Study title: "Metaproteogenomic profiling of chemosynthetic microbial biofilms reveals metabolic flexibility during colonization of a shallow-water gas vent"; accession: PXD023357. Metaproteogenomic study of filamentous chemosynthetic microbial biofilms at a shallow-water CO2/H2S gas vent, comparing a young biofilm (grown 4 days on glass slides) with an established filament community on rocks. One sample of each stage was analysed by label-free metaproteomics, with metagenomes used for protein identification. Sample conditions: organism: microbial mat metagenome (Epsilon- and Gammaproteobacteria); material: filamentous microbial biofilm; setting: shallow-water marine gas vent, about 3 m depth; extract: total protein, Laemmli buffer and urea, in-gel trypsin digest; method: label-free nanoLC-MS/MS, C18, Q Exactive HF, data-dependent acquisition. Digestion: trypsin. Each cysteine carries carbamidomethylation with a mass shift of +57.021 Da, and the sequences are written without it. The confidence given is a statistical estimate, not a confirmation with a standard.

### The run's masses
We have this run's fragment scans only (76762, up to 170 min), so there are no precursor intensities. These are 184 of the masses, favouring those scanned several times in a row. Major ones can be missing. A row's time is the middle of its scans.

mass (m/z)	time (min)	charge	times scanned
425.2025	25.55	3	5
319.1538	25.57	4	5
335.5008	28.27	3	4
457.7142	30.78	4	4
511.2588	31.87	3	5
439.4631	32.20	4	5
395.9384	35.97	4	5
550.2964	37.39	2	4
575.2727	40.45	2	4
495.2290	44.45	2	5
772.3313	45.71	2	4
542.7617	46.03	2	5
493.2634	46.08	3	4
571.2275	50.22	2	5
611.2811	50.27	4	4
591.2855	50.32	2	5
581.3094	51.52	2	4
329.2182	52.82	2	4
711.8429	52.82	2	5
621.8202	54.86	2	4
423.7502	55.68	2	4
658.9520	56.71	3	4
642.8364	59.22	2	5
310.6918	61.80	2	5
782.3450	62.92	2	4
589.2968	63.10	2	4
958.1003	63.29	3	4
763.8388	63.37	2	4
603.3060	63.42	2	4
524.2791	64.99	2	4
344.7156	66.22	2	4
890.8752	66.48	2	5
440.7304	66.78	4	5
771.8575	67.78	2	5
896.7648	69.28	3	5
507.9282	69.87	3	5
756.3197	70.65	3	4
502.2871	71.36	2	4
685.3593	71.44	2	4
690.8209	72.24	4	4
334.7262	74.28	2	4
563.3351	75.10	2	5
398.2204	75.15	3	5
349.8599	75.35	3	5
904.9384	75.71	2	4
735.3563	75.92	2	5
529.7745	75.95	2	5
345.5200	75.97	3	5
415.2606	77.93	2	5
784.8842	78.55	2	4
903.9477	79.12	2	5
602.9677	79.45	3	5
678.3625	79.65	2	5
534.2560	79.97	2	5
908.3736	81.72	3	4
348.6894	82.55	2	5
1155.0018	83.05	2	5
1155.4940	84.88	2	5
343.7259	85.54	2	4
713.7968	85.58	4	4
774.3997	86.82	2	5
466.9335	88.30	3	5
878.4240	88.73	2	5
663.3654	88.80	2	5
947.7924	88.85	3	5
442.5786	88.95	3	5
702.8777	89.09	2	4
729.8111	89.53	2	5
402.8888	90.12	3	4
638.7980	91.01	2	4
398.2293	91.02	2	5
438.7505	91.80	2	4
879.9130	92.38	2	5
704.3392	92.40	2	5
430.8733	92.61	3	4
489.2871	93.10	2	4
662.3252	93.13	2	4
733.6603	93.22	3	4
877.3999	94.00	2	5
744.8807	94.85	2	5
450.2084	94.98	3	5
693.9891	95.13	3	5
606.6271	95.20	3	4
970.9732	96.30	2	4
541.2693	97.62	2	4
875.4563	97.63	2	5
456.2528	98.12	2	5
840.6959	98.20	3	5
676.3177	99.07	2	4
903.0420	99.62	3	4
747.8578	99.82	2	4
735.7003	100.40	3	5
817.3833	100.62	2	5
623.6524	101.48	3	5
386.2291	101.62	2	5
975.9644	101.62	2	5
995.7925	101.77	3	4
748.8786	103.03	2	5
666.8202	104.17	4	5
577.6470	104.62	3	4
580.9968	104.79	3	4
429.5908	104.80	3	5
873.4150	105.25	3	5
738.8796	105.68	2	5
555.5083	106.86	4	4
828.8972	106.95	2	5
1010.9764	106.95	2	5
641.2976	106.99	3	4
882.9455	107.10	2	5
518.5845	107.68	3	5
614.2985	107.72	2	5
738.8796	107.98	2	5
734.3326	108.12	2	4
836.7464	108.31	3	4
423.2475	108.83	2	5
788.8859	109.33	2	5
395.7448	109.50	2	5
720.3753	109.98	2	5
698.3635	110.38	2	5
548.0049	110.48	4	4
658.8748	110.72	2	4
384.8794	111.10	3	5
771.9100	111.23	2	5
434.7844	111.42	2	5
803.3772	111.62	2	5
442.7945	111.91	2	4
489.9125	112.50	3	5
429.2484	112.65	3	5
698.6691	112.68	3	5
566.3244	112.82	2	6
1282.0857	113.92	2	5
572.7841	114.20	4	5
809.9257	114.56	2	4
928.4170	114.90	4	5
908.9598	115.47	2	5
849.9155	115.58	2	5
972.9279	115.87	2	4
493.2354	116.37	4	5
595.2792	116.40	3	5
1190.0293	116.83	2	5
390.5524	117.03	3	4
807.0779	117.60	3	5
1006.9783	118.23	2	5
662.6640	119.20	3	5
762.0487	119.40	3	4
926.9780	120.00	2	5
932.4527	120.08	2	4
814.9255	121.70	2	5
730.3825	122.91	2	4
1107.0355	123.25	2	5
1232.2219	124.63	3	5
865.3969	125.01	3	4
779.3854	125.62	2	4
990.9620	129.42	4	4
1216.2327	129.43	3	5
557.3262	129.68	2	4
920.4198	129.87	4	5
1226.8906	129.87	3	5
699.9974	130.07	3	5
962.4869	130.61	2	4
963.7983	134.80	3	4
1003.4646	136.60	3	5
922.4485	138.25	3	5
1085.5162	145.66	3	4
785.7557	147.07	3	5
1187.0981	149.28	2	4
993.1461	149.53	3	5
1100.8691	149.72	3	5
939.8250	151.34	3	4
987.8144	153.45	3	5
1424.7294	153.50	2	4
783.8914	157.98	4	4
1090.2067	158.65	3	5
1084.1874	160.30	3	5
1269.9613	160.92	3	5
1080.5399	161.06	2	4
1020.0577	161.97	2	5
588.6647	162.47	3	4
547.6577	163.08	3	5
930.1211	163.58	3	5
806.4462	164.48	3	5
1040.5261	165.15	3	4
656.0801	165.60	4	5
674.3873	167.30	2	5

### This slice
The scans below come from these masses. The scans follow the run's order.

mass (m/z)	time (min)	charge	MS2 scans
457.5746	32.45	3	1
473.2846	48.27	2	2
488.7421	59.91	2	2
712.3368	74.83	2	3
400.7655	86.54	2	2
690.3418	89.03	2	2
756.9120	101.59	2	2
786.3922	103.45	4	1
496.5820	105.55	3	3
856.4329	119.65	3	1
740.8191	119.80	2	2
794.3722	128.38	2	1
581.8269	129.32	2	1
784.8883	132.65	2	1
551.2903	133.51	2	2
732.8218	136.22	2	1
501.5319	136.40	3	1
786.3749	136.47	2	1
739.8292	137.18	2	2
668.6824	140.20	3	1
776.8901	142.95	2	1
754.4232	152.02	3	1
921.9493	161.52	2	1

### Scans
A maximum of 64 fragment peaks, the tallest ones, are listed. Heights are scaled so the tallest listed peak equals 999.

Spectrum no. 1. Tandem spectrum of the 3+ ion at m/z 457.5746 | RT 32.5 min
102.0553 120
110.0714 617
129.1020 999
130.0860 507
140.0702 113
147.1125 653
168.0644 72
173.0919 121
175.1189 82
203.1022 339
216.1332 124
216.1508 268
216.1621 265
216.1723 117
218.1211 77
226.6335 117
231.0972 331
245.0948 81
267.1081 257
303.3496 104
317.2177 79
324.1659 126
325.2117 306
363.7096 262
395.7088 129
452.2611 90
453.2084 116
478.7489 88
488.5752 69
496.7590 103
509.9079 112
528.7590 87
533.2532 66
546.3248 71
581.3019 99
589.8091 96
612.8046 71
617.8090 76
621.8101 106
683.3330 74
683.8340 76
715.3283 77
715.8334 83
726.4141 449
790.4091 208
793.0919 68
What each peak is: 147.1125 (y1 +K); 317.2177 (y3 +GL); 546.3248 (y5 +QT); 790.4091 (y7 +PM(+15.99)); 395.7088 (y7(2+)); 528.7590 (y9(2+) +HE); 621.8101 (y11(2+) +SV); 216.1332 (b2 +KS); 452.2611 (b4 +VH); 226.6335 (b4(2+)); 581.3019 (b5 +E); 612.8046 (b11(2+)); 129.1020 (y1-H2O); 130.0860 (y1-NH3); 726.4141 (y7-CH4SO); 363.7096 (y7-CH4SO(2+)); 496.7590 (y9-CH4SO(2+)); 589.8091 (y11-CH4SO(2+)); 218.1211 (b4-NH3(2+)); 324.1659 (int. SVH); 453.2084 (int. SVHE); 102.0553 (Imm-E); 110.0714 (Imm-H)
Peptide candidates: {"KSVHEPM(+15.99)QTGLK": 0.99}

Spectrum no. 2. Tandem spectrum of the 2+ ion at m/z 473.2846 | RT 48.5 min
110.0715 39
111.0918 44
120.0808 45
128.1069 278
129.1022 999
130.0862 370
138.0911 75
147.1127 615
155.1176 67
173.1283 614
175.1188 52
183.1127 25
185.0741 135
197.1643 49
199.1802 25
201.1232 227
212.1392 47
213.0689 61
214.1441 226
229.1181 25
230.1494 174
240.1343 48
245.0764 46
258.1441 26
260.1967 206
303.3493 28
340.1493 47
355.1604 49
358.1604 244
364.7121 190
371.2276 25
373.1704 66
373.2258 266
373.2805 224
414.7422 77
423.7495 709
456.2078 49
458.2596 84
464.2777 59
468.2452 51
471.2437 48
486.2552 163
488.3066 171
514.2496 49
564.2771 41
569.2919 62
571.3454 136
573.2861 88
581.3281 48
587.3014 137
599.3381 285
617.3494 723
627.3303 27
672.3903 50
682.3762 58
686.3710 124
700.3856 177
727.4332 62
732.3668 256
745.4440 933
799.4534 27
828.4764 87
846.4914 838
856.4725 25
What each peak is: no ion series assigned
Peptide candidates: no peptide assigned

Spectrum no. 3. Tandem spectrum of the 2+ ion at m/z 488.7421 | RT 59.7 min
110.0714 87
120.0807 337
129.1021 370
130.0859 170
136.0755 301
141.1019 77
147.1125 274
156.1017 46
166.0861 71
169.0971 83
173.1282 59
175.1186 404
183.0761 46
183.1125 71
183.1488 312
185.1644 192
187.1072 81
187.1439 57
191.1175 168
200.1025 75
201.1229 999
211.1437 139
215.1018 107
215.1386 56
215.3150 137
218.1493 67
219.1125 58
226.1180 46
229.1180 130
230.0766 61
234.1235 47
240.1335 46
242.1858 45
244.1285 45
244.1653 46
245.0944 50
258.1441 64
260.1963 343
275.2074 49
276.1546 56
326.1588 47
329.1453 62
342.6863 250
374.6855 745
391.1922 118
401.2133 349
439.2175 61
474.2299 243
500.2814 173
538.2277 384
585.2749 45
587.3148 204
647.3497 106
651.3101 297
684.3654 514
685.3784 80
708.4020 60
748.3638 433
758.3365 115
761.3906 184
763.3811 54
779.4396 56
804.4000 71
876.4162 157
What each peak is: 175.1186 (y1 +R); 391.1922 (y3 +TD); 538.2277 (y4 +M(+15.99)); 651.3101 (y5 +L); 326.1588 (y5(2+)); 748.3638 (y6 +P); 374.6855 (y6(2+)); 229.1180 (b2 +DI); 474.2299 (y4-CH4SO); 587.3148 (y5-CH4SO); 684.3654 (y6-CH4SO); 342.6863 (y6-CH4SO(2+)); 201.1229 (a2)
Peptide candidates: {"DIPLM(+15.99)TDR": 0.75, "DLPLM(+15.99)TDR": 0.20}
The I/L forms fit the peaks equally well.

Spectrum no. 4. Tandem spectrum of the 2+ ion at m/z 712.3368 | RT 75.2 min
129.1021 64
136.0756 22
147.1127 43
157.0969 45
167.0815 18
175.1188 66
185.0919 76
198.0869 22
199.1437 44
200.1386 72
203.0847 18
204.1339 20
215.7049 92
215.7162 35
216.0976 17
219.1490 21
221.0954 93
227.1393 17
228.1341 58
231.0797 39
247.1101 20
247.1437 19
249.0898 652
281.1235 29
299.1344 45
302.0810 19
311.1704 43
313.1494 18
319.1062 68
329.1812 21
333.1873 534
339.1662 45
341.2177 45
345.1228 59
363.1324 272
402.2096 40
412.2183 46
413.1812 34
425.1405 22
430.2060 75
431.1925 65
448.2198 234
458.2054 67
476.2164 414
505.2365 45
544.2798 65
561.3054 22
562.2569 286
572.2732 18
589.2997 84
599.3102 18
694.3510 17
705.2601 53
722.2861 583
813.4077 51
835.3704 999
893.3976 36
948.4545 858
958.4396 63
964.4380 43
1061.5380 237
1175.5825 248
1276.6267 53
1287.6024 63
What each peak is: 175.1188 (y1 +R); 333.1873 (y3 +GT); 505.2365 (y5 +GS(+27.99)); 562.2569 (y6 +G); 722.2861 (y7 +C); 835.3704 (y8 +L); 948.4545 (y9 +I); 1061.5380 (y10 +I); 1175.5825 (y11 +N); 1276.6267 (y12 +T); 249.0898 (b2 +M(+15.99)T); 363.1324 (b3 +N); 476.2164 (b4 +I); 589.2997 (b5 +I); 430.2060 (y4-H2O); 705.2601 (y7-NH3); 185.0919 (b2-CH4SO); 231.0797 (b2-H2O); 299.1344 (b3-CH4SO); 345.1228 (b3-H2O); 412.2183 (b4-CH4SO); 458.2054 (b4-H2O); 572.2732 (b5-NH3); 958.4396 (b9-H2O); 221.0954 (a2); 448.2198 (a4); 561.3054 (a5); 198.0869 (int. TN-H2O); 200.1386 (int. NI-CO); 216.0976 (int. TN); 228.1341 (int. NI); 311.1704 (int. TNI-H2O); 329.1812 (int. TNI); 341.2177 (int. NII)
Peptide candidates: {"M(+15.99)TNIILCGGS(+27.99)GTR": 0.75, "M(+15.99)TNIILCGGSGT(+27.99)R": 0.15}
Localization is not certain.

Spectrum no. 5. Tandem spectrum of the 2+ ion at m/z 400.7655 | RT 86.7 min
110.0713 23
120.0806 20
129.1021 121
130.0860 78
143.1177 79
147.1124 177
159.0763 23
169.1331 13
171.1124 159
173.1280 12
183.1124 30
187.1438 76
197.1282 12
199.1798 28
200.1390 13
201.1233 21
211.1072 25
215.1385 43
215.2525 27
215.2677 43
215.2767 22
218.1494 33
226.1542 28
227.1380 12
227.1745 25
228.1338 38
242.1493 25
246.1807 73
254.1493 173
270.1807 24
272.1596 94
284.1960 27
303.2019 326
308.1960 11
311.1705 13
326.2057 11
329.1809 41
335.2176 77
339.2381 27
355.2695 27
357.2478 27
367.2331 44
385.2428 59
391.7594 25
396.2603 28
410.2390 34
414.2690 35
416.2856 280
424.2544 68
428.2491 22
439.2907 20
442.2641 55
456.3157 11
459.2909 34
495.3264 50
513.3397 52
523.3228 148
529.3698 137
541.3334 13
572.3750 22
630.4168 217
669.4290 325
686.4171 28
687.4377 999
What each peak is: 147.1124 (y1 +K); 246.1807 (y2 +V); 303.2019 (y3 +G); 416.2856 (y4 +L); 529.3698 (y5 +L); 630.4168 (y6 +T); 687.4377 (y7 +G); 171.1124 (b2 +IG); 272.1596 (b3 +T); 385.2428 (b4 +L); 129.1021 (y1-H2O); 130.0860 (y1-NH3); 669.4290 (y7-H2O); 335.2176 (y7-H2O(2+)); 254.1493 (b3-H2O); 367.2331 (b4-H2O); 143.1177 (a2); 357.2478 (a4); 391.7594 (prec-H2O(2+)); 159.0763 (int. GT); 187.1438 (int. TL-CO); 197.1282 (int. TL-H2O); 199.1798 (int. LL-CO); 215.1385 (int. TL); 227.1745 (int. LL); 270.1807 (int. LGV); 284.1960 (int. LLG)
Peptide candidates: {"IGTLLGVK": 0.98}

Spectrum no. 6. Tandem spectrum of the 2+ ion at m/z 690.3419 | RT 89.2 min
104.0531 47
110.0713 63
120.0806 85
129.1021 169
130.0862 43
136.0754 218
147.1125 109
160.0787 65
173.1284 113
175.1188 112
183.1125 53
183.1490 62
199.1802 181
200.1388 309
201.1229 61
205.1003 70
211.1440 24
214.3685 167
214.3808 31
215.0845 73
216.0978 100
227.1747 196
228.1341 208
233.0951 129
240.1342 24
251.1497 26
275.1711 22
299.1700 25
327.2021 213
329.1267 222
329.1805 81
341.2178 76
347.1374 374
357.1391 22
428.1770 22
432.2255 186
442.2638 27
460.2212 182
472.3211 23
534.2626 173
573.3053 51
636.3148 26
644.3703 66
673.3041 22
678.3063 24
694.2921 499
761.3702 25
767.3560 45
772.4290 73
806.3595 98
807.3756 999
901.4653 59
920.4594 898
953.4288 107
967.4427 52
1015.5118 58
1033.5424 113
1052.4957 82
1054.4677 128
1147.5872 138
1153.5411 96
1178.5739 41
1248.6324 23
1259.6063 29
What each peak is: 175.1188 (y1 +R); 534.2626 (y6); 694.2921 (y7 +C); 807.3756 (y8 +L); 920.4594 (y9 +I); 1033.5424 (y10 +I); 1147.5872 (y11 +N); 1248.6324 (y12 +T); 233.0951 (b2 +MT); 347.1374 (b3 +N); 460.2212 (b4 +I); 573.3053 (b5 +I); 215.0845 (b2-H2O); 329.1267 (b3-H2O); 205.1003 (a2); 432.2255 (a4); 199.1802 (int. II-CO); 200.1388 (int. NI-CO); 216.0978 (int. TN); 227.1747 (int. II); 228.1341 (int. NI); 329.1805 (int. TNI); 341.2178 (int. NII); 442.2638 (int. TNII); 104.0531 (Imm-M)
Peptide candidates: {"MTNIILCGGSGTR": 0.99}

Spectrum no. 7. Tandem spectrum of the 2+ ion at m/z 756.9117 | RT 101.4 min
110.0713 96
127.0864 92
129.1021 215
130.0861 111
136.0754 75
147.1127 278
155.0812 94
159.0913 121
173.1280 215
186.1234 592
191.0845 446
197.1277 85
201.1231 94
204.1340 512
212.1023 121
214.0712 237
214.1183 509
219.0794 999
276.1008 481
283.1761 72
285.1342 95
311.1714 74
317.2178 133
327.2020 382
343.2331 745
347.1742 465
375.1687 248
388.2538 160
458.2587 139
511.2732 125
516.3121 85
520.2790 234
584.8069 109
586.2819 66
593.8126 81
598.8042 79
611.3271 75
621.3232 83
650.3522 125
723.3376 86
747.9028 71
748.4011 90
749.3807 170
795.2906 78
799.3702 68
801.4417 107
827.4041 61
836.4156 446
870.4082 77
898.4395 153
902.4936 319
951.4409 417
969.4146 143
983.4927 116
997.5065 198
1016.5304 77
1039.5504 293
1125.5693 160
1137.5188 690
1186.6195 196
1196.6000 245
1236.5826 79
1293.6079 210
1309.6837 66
What each peak is: 147.1127 (y1 +K); 204.1340 (y2 +G); 317.2178 (y3 +I); 388.2538 (y4 +A); 516.3121 (y5 +Q); 801.4417 (y8 +DAV); 902.4936 (y9 +T); 1039.5504 (y10 +H); 520.2790 (y10(2+)); 1186.6195 (y11 +F); 593.8126 (y11(2+)); 650.3522 (y12(2+) +L); 214.1183 (b2 +NV); 327.2020 (b3 +L); 611.3271 (b5 +FH); 827.4041 (b7 +TD); 898.4395 (b8 +A); 997.5065 (b9 +V); 1125.5693 (b10 +Q); 1196.6000 (b11 +A); 598.8042 (b11(2+)); 1309.6837 (b12 +I); 129.1021 (y1-H2O); 130.0861 (y1-NH3); 511.2732 (y10-H2O(2+)); 584.8069 (y11-H2O(2+)); 186.1234 (a2); 747.9028 (prec-H2O(2+)); 748.4011 (prec-NH3(2+)); 285.1342 (int. FH); 110.0713 (Imm-H)
Peptide candidates: {"NVLFHTDAVQAIGK": 0.99}

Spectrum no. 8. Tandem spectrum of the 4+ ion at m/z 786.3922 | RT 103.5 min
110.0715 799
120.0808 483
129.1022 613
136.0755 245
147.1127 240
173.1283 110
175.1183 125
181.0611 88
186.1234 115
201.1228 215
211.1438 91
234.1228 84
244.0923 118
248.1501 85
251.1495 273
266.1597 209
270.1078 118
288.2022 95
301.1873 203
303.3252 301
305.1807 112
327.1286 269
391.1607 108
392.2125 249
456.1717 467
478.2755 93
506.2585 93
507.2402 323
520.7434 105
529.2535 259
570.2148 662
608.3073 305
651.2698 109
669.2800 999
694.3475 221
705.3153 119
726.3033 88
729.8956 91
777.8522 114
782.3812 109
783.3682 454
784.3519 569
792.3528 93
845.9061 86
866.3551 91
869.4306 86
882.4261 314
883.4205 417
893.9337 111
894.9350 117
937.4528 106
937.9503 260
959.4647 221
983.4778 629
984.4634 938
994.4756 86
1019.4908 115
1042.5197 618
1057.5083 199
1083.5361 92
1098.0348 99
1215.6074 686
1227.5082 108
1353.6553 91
What each peak is: 175.1183 (y1 +R); 288.2022 (y2 +L); 694.3475 (y5 +NYE); 1019.4908 (y8 +STH); 1215.6074 (y10 +PV); 608.3073 (y10(2+)); 893.9337 (y15(2+)); 937.4528 (y16(2+) +S); 1042.5197 (y18(2+) +PL); 266.1597 (b2 +HK); 248.1501 (b2-H2O); 1353.6553 (b24-H2O(2+)); 110.0715 (Imm-H); 120.0808 (Imm-F); 136.0755 (Imm-Y); 937.9503 (y16(2+) 13C)
Peptide candidates: {"HKAEGDKYKPLSFGMVHPVSTHNYELR selected as M+2": 0.90}

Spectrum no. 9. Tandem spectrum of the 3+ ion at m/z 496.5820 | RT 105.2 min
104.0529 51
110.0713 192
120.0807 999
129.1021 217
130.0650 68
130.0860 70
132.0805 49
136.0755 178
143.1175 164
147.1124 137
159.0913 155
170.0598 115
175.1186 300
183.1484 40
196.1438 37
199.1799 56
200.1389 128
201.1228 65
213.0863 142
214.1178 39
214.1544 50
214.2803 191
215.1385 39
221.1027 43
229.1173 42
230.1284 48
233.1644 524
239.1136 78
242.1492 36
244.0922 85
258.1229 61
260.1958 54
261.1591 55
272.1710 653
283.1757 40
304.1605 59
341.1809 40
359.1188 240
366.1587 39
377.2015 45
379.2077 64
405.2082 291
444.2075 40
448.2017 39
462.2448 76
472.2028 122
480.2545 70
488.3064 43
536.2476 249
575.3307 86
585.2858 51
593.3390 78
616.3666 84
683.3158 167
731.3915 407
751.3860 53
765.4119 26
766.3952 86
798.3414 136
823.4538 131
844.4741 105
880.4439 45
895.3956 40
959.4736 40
What each peak is: 175.1186 (y1 +R); 304.1605 (y2 +E); 405.2082 (y3 +T); 536.2476 (y4 +M); 683.3158 (y5 +F); 798.3414 (y6 +D); 895.3956 (y7 +P); 448.2017 (y7(2+)); 242.1492 (b2 +LQ); 379.2077 (b3 +H); 480.2545 (b4 +T); 593.3390 (b5 +L); 462.2448 (b4-H2O); 575.3307 (b5-H2O); 214.1544 (a2); 104.0529 (Imm-M); 110.0713 (Imm-H); 120.0807 (Imm-F)
Peptide candidates: {"LQHTLPDFMTER": 0.99}

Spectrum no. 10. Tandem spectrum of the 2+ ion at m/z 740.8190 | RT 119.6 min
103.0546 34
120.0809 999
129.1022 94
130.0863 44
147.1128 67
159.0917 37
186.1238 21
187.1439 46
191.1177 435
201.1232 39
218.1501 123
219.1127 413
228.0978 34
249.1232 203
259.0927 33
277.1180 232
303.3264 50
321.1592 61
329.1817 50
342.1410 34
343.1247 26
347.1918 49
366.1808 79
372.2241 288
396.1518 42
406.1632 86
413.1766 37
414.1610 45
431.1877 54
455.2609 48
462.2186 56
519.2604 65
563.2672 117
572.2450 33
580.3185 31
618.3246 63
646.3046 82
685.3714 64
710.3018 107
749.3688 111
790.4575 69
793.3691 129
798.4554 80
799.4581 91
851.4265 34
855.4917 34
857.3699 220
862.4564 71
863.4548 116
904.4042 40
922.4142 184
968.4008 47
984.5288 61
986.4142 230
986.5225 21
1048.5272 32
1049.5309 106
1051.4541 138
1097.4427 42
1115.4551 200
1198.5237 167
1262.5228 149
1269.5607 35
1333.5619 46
What each peak is: 147.1128 (y1 +K); 218.1501 (y2 +A); 347.1918 (y3 +E); 462.2186 (y4 +D); 563.2672 (y5 +T); 710.3018 (y6 +M(+15.99)); 857.3699 (y7 +F); 986.4142 (y8 +E); 1115.4551 (y9 +E); 1262.5228 (y10 +F); 1333.5619 (y11 +A); 219.1127 (b2 +FA); 366.1808 (b3 +F); 129.1022 (y1-H2O); 130.0863 (y1-NH3); 201.1232 (y2-NH3); 329.1817 (y3-H2O); 646.3046 (y6-CH4SO); 793.3691 (y7-CH4SO); 922.4142 (y8-CH4SO); 968.4008 (y8-H2O); 1051.4541 (y9-CH4SO); 1097.4427 (y9-H2O); 1198.5237 (y10-CH4SO); 1269.5607 (y11-CH4SO); 191.1177 (a2); 249.1232 (int. FE-CO); 259.0927 (int. EE); 277.1180 (int. FE); 406.1632 (int. FEE); 120.0809 (Imm-F)
Peptide candidates: {"FAFEEFM(+15.99)TDEAK": 0.99}

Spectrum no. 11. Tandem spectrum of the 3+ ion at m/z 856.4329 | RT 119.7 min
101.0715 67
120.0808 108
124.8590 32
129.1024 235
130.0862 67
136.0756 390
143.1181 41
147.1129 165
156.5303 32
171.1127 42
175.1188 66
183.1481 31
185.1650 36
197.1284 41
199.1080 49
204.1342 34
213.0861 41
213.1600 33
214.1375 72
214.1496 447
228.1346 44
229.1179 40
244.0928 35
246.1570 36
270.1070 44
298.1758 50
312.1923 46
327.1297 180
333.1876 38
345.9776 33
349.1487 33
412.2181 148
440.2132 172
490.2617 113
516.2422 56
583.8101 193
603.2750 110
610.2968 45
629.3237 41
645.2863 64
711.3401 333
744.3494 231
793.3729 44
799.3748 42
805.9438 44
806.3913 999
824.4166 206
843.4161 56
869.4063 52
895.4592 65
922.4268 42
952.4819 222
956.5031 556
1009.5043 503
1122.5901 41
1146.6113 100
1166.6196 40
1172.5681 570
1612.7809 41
What each peak is: no ion series assigned
Peptide candidates: unassigned

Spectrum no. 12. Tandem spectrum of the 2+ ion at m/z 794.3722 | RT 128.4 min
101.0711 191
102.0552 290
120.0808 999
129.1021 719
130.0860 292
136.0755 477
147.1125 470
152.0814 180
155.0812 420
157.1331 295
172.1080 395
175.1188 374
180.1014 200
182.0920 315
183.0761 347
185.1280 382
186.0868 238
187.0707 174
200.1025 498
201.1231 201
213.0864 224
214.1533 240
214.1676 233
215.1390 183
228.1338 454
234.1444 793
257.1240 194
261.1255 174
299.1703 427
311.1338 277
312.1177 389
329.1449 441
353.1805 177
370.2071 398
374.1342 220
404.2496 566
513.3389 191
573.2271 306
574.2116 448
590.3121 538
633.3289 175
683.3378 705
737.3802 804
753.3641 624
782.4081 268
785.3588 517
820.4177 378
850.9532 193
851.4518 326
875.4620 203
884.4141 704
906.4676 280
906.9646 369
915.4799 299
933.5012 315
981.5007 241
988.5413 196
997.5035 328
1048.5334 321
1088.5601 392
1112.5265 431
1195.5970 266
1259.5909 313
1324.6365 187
What each peak is: 147.1125 (y1 +K); 234.1444 (y2 +S); 404.2496 (y4 +GI); 590.3121 (y6 +GE); 737.3802 (y7 +F); 884.4141 (y8 +M(+15.99)); 997.5035 (y9 +I); 1112.5265 (y10 +D); 1259.5909 (y11 +F); 200.1025 (b2 +QA); 329.1449 (b3 +E); 129.1021 (y1-H2O); 130.0860 (y1-NH3); 820.4177 (y8-CH4SO); 933.5012 (y9-CH4SO); 1048.5334 (y10-CH4SO); 1195.5970 (y11-CH4SO); 1324.6365 (y12-CH4SO); 182.0920 (b2-H2O); 183.0761 (b2-NH3); 311.1338 (b3-H2O); 312.1177 (b3-NH3); 573.2271 (b5-H2O); 574.2116 (b5-NH3); 101.0711 (a1); 172.1080 (a2); 785.3588 (prec-H2O(2+)); 187.0707 (int. GE); 201.1231 (int. IS); 261.1255 (int. IM(+15.99)); 102.0552 (Imm-E); 120.0808 (Imm-F)
Peptide candidates: {"QAEFDIM(+15.99)FGEGISK": 0.99}

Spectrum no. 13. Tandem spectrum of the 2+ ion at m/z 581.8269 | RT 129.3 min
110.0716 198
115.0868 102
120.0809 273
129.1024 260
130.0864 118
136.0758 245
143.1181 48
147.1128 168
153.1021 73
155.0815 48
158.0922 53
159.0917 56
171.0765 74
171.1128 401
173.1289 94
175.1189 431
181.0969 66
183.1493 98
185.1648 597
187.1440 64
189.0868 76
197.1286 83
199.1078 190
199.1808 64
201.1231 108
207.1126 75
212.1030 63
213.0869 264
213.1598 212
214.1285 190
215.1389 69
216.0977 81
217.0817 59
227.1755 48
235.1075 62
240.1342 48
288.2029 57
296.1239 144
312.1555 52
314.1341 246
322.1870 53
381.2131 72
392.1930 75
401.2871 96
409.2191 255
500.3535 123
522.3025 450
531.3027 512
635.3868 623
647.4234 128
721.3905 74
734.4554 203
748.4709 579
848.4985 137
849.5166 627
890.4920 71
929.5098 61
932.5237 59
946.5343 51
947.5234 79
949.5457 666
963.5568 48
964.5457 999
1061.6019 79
What each peak is: 175.1189 (y1 +R); 322.1870 (y2 +F); 409.2191 (y3 +S); 522.3025 (y4 +I); 635.3868 (y5 +L); 748.4709 (y6 +I); 849.5166 (y7 +T); 964.5457 (y8 +N(+0.98)); 1061.6019 (y9 +P); 531.3027 (y9(2+)); 199.1078 (b2 +TP); 314.1341 (b3 +N(+0.98)); 158.0922 (y1-NH3); 392.1930 (y3-NH3); 946.5343 (y8-H2O); 947.5234 (y8-NH3); 181.0969 (b2-H2O); 296.1239 (b3-H2O); 171.1128 (a2); 173.1289 (int. IS-CO); 187.1440 (int. TI-CO); 189.0868 (int. N(+0.98)T-CO); 197.1286 (int. TI-H2O); 199.1808 (int. IL-CO); 201.1231 (int. IS); 207.1126 (int. SF-CO); 213.0869 (int. PN(+0.98)); 215.1389 (int. TI); 217.0817 (int. N(+0.98)T); 227.1755 (int. IL); 235.1075 (int. SF); 120.0809 (Imm-F)
Peptide candidates: {"TPN(+0.98)TILISFR": 0.99}

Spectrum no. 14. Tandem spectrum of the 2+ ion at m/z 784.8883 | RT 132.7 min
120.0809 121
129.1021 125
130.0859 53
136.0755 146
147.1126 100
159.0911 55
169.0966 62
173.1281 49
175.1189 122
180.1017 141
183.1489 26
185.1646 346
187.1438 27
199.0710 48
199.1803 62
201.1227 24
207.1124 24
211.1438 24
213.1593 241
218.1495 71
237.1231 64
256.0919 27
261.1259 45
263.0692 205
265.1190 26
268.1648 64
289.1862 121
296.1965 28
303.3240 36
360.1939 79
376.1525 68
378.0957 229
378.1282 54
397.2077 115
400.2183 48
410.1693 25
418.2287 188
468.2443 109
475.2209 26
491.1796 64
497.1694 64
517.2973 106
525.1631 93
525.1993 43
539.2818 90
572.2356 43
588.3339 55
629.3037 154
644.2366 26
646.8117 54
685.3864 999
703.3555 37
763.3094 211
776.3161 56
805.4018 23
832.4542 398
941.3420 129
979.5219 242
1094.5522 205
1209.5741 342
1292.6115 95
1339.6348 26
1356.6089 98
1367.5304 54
What each peak is: 147.1126 (y1 +K); 218.1495 (y2 +A); 289.1862 (y3 +A); 418.2287 (y4 +E); 517.2973 (y5 +V); 588.3339 (y6 +A); 685.3864 (y7 +P); 832.4542 (y8 +F); 979.5219 (y9 +F); 1094.5522 (y10 +D); 1209.5741 (y11 +D); 1356.6089 (y12 +M(+15.99)); 213.1593 (b2 +VL); 360.1939 (b3 +M(+15.99)); 475.2209 (b4 +D); 129.1021 (y1-H2O); 130.0859 (y1-NH3); 201.1227 (y2-NH3); 400.2183 (y4-H2O); 1292.6115 (y12-CH4SO); 296.1965 (b3-CH4SO); 572.2356 (b5-H2O); 185.1646 (a2); 169.0966 (int. PA); 261.1259 (int. LM(+15.99)); 263.0692 (int. M(+15.99)D); 268.1648 (int. PAV); 376.1525 (int. LM(+15.99)D); 378.0957 (int. M(+15.99)DD); 378.1282 (int. DDF); 397.2077 (int. PAVE); 410.1693 (int. DFF); 468.2443 (int. PAVEA); 491.1796 (int. LM(+15.99)DD); 525.1631 (int. M(+15.99)DDF); 525.1993 (int. DDFF); 539.2818 (int. PAVEAA); 120.0809 (Imm-F)
Peptide candidates: {"VLM(+15.99)DDFFPAVEAAK": 0.99}

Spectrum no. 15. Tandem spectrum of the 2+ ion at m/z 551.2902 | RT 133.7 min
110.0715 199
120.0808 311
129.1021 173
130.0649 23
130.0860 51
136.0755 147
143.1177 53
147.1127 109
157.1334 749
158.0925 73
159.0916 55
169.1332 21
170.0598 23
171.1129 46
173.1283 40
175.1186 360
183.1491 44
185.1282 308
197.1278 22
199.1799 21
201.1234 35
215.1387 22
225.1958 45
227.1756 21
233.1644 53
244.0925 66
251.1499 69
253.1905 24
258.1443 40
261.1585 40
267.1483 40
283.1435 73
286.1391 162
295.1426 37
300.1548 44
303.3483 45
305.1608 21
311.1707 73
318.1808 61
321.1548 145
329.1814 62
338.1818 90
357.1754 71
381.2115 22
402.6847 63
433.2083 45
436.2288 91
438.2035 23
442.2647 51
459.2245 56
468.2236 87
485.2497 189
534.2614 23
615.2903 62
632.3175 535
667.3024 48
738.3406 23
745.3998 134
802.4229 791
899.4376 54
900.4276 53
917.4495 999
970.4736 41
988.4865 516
What each peak is: 175.1186 (y1 +R); 338.1818 (y2 +Y); 485.2497 (y3 +F); 632.3175 (y4 +F); 745.3998 (y5 +L); 802.4229 (y6 +G); 917.4495 (y7 +D); 459.2245 (y7(2+)); 988.4865 (y8 +A); 185.1282 (b2 +LA); 300.1548 (b3 +D); 357.1754 (b4 +G); 158.0925 (y1-NH3); 321.1548 (y2-NH3); 468.2236 (y3-NH3); 615.2903 (y4-NH3); 899.4376 (y7-H2O); 900.4276 (y7-NH3); 970.4736 (y8-H2O); 157.1334 (a2); 329.1814 (a4); 143.1177 (int. GL-CO); 171.1129 (int. GL); 233.1644 (int. LF-CO); 244.0925 (int. ADG); 261.1585 (int. LF); 267.1483 (int. FF-CO); 286.1391 (int. DGL); 295.1426 (int. FF); 318.1808 (int. GLF); 433.2083 (int. DGLF); 120.0808 (Imm-F); 136.0755 (Imm-Y)
Peptide candidates: {"LADGLFFYR": 0.99}

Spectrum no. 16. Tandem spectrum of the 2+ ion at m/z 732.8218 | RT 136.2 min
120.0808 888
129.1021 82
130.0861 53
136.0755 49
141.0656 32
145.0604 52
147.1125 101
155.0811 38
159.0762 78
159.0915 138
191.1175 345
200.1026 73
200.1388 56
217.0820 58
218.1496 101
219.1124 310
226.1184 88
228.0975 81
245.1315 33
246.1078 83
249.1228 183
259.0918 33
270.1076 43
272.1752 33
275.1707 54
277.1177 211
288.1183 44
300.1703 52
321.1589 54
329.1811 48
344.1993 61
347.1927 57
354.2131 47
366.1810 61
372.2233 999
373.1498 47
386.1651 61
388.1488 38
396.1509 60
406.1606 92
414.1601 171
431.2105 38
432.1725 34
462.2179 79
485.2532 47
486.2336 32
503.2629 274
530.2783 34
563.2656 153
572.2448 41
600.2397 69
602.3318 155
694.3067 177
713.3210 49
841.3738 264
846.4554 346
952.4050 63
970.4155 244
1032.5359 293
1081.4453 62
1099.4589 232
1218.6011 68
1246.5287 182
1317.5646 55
Compared with scan 10, the neutral mass is about 15.99 Da lighter. Shared peaks include scan 10's b2, b3, y1, y2, y3, y4 and y5. Shifted by that mass: scan 10's y6 to 694.3067, y7 to 841.3738, y8 to 970.4155, y9 to 1099.4589, y10 to 1246.5287.
What each peak is: 147.1125 (y1 +K); 218.1496 (y2 +A); 347.1927 (y3 +E); 462.2179 (y4 +D); 563.2656 (y5 +T); 694.3067 (y6 +M); 841.3738 (y7 +F); 970.4155 (y8 +E); 1099.4589 (y9 +E); 1246.5287 (y10 +F); 1317.5646 (y11 +A); 219.1124 (b2 +FA); 366.1810 (b3 +F); 129.1021 (y1-H2O); 130.0861 (y1-NH3); 200.1388 (y2-H2O); 329.1811 (y3-H2O); 952.4050 (y8-H2O); 1081.4453 (y9-H2O); 191.1175 (a2); 217.0820 (int. TD); 249.1228 (int. FE-CO); 259.0918 (int. EE); 277.1177 (int. FE); 388.1488 (int. FEE-H2O); 406.1606 (int. FEE); 120.0808 (Imm-F)
Peptide candidates: {"FAFEEFMTDEAK": 0.99}

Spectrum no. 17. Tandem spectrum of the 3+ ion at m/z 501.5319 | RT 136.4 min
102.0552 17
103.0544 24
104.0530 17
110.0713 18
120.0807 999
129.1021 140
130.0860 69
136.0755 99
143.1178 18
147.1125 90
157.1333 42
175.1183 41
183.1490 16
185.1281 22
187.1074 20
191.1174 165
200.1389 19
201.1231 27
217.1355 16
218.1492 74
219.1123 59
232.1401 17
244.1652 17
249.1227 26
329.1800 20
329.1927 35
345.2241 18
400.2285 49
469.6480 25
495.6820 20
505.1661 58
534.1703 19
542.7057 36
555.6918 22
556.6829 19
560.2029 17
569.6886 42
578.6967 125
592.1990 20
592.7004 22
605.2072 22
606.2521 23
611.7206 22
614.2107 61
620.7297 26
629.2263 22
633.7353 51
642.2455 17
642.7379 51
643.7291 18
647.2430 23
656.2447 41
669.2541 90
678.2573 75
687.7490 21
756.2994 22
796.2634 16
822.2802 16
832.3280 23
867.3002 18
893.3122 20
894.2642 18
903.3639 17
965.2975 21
What each peak is: 147.1125 (y1 +K); 218.1492 (y2 +A); 642.7379 (y10(2+)); 678.2573 (y11(2+) +A); 219.1123 (b2 +FA); 129.1021 (y1-H2O); 130.0860 (y1-NH3); 200.1389 (y2-H2O); 201.1231 (y2-NH3); 329.1800 (y3-H2O); 560.2029 (y9-H2O(2+)); 633.7353 (y10-H2O(2+)); 669.2541 (y11-H2O(2+)); 191.1174 (a2); 102.0552 (Imm-E); 104.0530 (Imm-M); 120.0807 (Imm-F)
Peptide candidates: {"FAFEEFMTDEAK, carrying a calcium ion in place of two protons (+37.947 Da) at an undetermined site": 0.40, "another sequence or form": 0.60}

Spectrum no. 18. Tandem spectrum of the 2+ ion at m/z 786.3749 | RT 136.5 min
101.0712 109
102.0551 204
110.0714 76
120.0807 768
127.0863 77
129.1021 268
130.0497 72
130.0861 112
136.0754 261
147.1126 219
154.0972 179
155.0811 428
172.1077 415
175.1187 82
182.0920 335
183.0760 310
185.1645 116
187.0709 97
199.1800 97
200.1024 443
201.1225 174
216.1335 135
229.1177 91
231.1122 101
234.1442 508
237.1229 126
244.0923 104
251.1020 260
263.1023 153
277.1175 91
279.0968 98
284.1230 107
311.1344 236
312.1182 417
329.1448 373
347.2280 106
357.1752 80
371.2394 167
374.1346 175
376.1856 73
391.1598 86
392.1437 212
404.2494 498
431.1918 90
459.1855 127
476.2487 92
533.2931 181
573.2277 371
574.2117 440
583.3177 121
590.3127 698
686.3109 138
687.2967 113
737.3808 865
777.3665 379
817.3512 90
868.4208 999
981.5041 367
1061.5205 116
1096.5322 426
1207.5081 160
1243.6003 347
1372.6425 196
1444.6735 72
Compared with scan 12, this peptide measures about 15.99 Da lighter. Shared peaks include scan 12's b2, b3, y1, y2, y4, y6 and y7. Shifted by that mass: scan 12's y8 to 868.4208, y9 to 981.5041, y10 to 1096.5322, y11 to 1243.6003.
What each peak is: 147.1126 (y1 +K); 234.1442 (y2 +S); 347.2280 (y3 +I); 404.2494 (y4 +G); 533.2931 (y5 +E); 590.3127 (y6 +G); 737.3808 (y7 +F); 868.4208 (y8 +M); 981.5041 (y9 +I); 1096.5322 (y10 +D); 1243.6003 (y11 +F); 1372.6425 (y12 +E); 200.1024 (b2 +QA); 329.1448 (b3 +E); 129.1021 (y1-H2O); 130.0861 (y1-NH3); 216.1335 (y2-H2O); 182.0920 (b2-H2O); 183.0760 (b2-NH3); 311.1344 (b3-H2O); 312.1182 (b3-NH3); 459.1855 (b4-NH3); 573.2277 (b5-H2O); 574.2117 (b5-NH3); 686.3109 (b6-H2O); 687.2967 (b6-NH3); 817.3512 (b7-H2O); 1207.5081 (b11-H2O); 101.0712 (a1); 172.1077 (a2); 777.3665 (prec-H2O(2+)); 187.0709 (int. GE); 201.1225 (int. IS); 229.1177 (int. DI); 244.0923 (int. GEG); 263.1023 (int. FD); 277.1175 (int. EF); 357.1752 (int. GEGI); 374.1346 (int. EFD-H2O); 376.1856 (int. FDI); 391.1598 (int. FGEG); 392.1437 (int. EFD); 102.0551 (Imm-E); 120.0807 (Imm-F)
Peptide candidates: {"QAEFDIMFGEGISK": 0.99}

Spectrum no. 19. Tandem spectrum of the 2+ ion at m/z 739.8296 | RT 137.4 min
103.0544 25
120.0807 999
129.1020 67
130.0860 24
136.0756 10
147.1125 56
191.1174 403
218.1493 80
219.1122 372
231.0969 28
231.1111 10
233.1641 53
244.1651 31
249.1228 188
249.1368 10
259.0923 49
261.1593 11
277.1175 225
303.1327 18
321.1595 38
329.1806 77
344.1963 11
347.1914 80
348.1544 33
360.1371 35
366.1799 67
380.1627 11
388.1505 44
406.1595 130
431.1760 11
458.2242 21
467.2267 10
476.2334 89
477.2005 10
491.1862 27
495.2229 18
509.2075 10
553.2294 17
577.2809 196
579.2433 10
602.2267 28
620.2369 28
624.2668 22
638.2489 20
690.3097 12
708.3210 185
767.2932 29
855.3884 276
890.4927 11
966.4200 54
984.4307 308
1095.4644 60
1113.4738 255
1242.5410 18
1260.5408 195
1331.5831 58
What each peak is: no ion series assigned
Peptide candidates: unidentified

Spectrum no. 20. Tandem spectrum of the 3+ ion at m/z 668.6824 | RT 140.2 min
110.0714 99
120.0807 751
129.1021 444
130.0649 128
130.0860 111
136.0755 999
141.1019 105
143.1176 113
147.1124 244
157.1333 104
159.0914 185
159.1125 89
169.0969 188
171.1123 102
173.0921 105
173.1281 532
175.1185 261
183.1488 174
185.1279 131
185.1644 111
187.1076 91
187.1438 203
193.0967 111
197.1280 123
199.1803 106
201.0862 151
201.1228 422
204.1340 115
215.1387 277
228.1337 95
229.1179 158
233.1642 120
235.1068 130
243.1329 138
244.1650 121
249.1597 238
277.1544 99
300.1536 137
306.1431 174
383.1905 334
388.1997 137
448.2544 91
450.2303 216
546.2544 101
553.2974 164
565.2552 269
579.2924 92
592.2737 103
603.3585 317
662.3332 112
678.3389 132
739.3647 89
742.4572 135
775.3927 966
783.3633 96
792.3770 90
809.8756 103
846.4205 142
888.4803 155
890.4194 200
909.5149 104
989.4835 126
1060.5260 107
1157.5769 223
What each peak is: 175.1185 (y1 +R); 450.2303 (y4 +STS); 565.2552 (y5 +D); 678.3389 (y6 +L); 775.3927 (y7 +P); 388.1997 (y7(2+)); 890.4194 (y8 +D); 989.4835 (y9 +V); 1060.5260 (y10 +A); 1157.5769 (y11 +P); 579.2924 (y11(2+)); 185.1279 (b2 +AI); 383.1905 (b4-H2O); 553.2974 (b6-H2O); 157.1333 (a2); 244.1650 (a3); 300.1536 (int. ELG); 136.0755 (Imm-Y)
Peptide candidates: {"AISELGIYPAVDPLDSTSR": 0.55, "SIAELGIYPAVDPLDSTSR": 0.30}
More than one sequence is compatible with the scan.

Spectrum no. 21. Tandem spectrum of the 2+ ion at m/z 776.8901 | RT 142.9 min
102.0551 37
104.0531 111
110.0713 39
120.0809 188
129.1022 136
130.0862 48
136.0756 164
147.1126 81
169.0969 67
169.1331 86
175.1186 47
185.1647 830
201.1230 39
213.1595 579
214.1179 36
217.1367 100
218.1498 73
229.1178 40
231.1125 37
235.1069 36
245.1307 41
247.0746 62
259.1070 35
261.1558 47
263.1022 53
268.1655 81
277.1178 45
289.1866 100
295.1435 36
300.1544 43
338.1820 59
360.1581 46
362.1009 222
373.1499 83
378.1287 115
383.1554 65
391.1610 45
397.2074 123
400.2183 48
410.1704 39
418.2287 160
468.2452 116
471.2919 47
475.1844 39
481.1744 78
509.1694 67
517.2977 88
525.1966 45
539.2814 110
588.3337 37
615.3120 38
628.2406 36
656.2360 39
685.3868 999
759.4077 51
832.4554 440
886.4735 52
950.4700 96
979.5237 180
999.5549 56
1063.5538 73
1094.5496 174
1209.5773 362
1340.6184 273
Compared with scan 14, the neutral mass is about 16.00 Da lighter. Shared peaks include scan 14's y4, y5, y6, y7, y8, y9, y10 and y11. Shifted by that mass: that scan's y12 to 1340.6184.
What each peak is: 147.1126 (y1 +K); 218.1498 (y2 +A); 289.1866 (y3 +A); 418.2287 (y4 +E); 517.2977 (y5 +V); 588.3337 (y6 +A); 685.3868 (y7 +P); 832.4554 (y8 +F); 979.5237 (y9 +F); 1094.5496 (y10 +D); 1209.5773 (y11 +D); 1340.6184 (y12 +M); 213.1595 (b2 +VL); 129.1022 (y1-H2O); 130.0862 (y1-NH3); 201.1230 (y2-NH3); 400.2183 (y4-H2O); 185.1647 (a2); 169.0969 (int. PA); 217.1367 (int. LM-CO); 229.1178 (int. VE); 235.1069 (int. DF-CO); 245.1307 (int. LM); 247.0746 (int. MD); 263.1022 (int. DF); 268.1655 (int. PAV); 295.1435 (int. FF); 300.1544 (int. AVE); 360.1581 (int. LMD); 362.1009 (int. MDD); 378.1287 (int. DDF); 397.2074 (int. PAVE); 410.1704 (int. DFF); 468.2452 (int. PAVEA); 475.1844 (int. LMDD); 509.1694 (int. MDDF); 525.1966 (int. DDFF); 539.2814 (int. PAVEAA); 102.0551 (Imm-E); 104.0531 (Imm-M); 120.0809 (Imm-F)
Peptide candidates: {"VLMDDFFPAVEAAK": 0.99}

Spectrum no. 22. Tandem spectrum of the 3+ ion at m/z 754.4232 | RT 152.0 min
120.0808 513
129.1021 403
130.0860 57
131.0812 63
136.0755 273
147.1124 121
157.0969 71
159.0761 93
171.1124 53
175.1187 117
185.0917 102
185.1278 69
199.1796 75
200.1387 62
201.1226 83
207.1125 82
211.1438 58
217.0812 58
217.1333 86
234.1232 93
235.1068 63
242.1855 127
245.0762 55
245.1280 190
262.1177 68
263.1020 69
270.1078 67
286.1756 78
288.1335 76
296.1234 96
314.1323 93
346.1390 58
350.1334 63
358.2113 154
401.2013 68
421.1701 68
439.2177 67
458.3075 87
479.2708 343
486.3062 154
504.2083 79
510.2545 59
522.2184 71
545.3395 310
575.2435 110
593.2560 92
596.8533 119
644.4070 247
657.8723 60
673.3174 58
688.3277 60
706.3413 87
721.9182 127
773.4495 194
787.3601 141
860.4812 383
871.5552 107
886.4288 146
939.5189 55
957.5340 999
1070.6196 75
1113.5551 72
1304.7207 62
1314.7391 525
What each peak is: no ion series assigned
Peptide candidates: unassigned

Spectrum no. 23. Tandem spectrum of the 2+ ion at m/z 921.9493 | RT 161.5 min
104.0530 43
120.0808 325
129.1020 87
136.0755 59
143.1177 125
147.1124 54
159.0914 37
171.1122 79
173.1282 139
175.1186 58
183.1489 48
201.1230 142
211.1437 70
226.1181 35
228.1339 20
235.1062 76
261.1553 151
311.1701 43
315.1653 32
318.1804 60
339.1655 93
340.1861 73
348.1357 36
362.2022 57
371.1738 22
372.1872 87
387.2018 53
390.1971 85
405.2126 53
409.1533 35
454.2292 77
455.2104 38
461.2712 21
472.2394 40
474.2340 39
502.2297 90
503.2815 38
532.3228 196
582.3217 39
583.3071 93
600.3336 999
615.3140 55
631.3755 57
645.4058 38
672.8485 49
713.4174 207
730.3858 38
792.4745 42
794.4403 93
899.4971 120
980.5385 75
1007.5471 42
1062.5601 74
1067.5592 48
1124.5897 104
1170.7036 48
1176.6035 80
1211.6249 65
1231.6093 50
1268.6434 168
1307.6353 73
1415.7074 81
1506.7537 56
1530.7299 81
What each peak is: 147.1124 (y1 +K); 261.1553 (y2 +N); 390.1971 (y3 +Q(+0.98)); 503.2815 (y4 +L); 600.3336 (y5 +P); 713.4174 (y6 +L); 899.4971 (y7 +W); 1062.5601 (y8 +Y); 1176.6035 (y9 +N); 1307.6353 (y10 +M); 171.1122 (b2 +GI); 318.1804 (b3 +F); 405.2126 (b4 +S); 129.1020 (y1-H2O); 372.1872 (y3-H2O); 583.3071 (y5-NH3); 387.2018 (b4-H2O); 143.1177 (a2); 183.1489 (int. LP-CO); 211.1437 (int. LP); 235.1062 (int. FS); 340.1861 (int. PLQ(+0.98)); 409.1533 (int. MNY); 454.2292 (int. PLQ(+0.98)N); 104.0530 (Imm-M); 120.0808 (Imm-F); 136.0755 (Imm-Y); 159.0914 (Imm-W)
Peptide candidates: {"GIFSMMNYWLPLQ(+0.98)NK": 0.90, "GIFSMMNYWLPLQN(+0.98)K": 0.05}
Localization is not certain.

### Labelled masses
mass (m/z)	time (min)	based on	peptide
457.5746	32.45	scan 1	KSVHEPM(+15.99)QTGLK
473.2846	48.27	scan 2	unlabelled
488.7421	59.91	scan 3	DIPLM(+15.99)TDR (I or L uncertain)
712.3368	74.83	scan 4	M(+15.99)TNIILCGGS(+27.99)GTR (site uncertain)
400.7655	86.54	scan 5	IGTLLGVK
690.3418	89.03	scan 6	MTNIILCGGSGTR
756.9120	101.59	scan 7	NVLFHTDAVQAIGK
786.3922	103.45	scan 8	HKAEGDKYKPLSFGMVHPVSTHNYELR selected as M+2
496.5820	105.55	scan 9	LQHTLPDFMTER
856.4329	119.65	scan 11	unlabelled
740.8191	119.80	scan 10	FAFEEFM(+15.99)TDEAK
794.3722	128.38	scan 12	QAEFDIM(+15.99)FGEGISK
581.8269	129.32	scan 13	TPN(+0.98)TILISFR
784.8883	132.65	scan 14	VLM(+15.99)DDFFPAVEAAK
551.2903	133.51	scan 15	LADGLFFYR
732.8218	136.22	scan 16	FAFEEFMTDEAK
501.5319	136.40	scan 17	FAFEEFMTDEAK and a calcium ion in place of two protons (+37.947 Da), position not fixed by the fragments (only a guess)
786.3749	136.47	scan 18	QAEFDIMFGEGISK
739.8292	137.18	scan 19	unlabelled
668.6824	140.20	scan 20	AISELGIYPAVDPLDSTSR (uncertain)
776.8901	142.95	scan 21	VLMDDFFPAVEAAK
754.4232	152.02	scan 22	unlabelled
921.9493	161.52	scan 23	GIFSMMNYWLPLQ(+0.98)NK (site uncertain)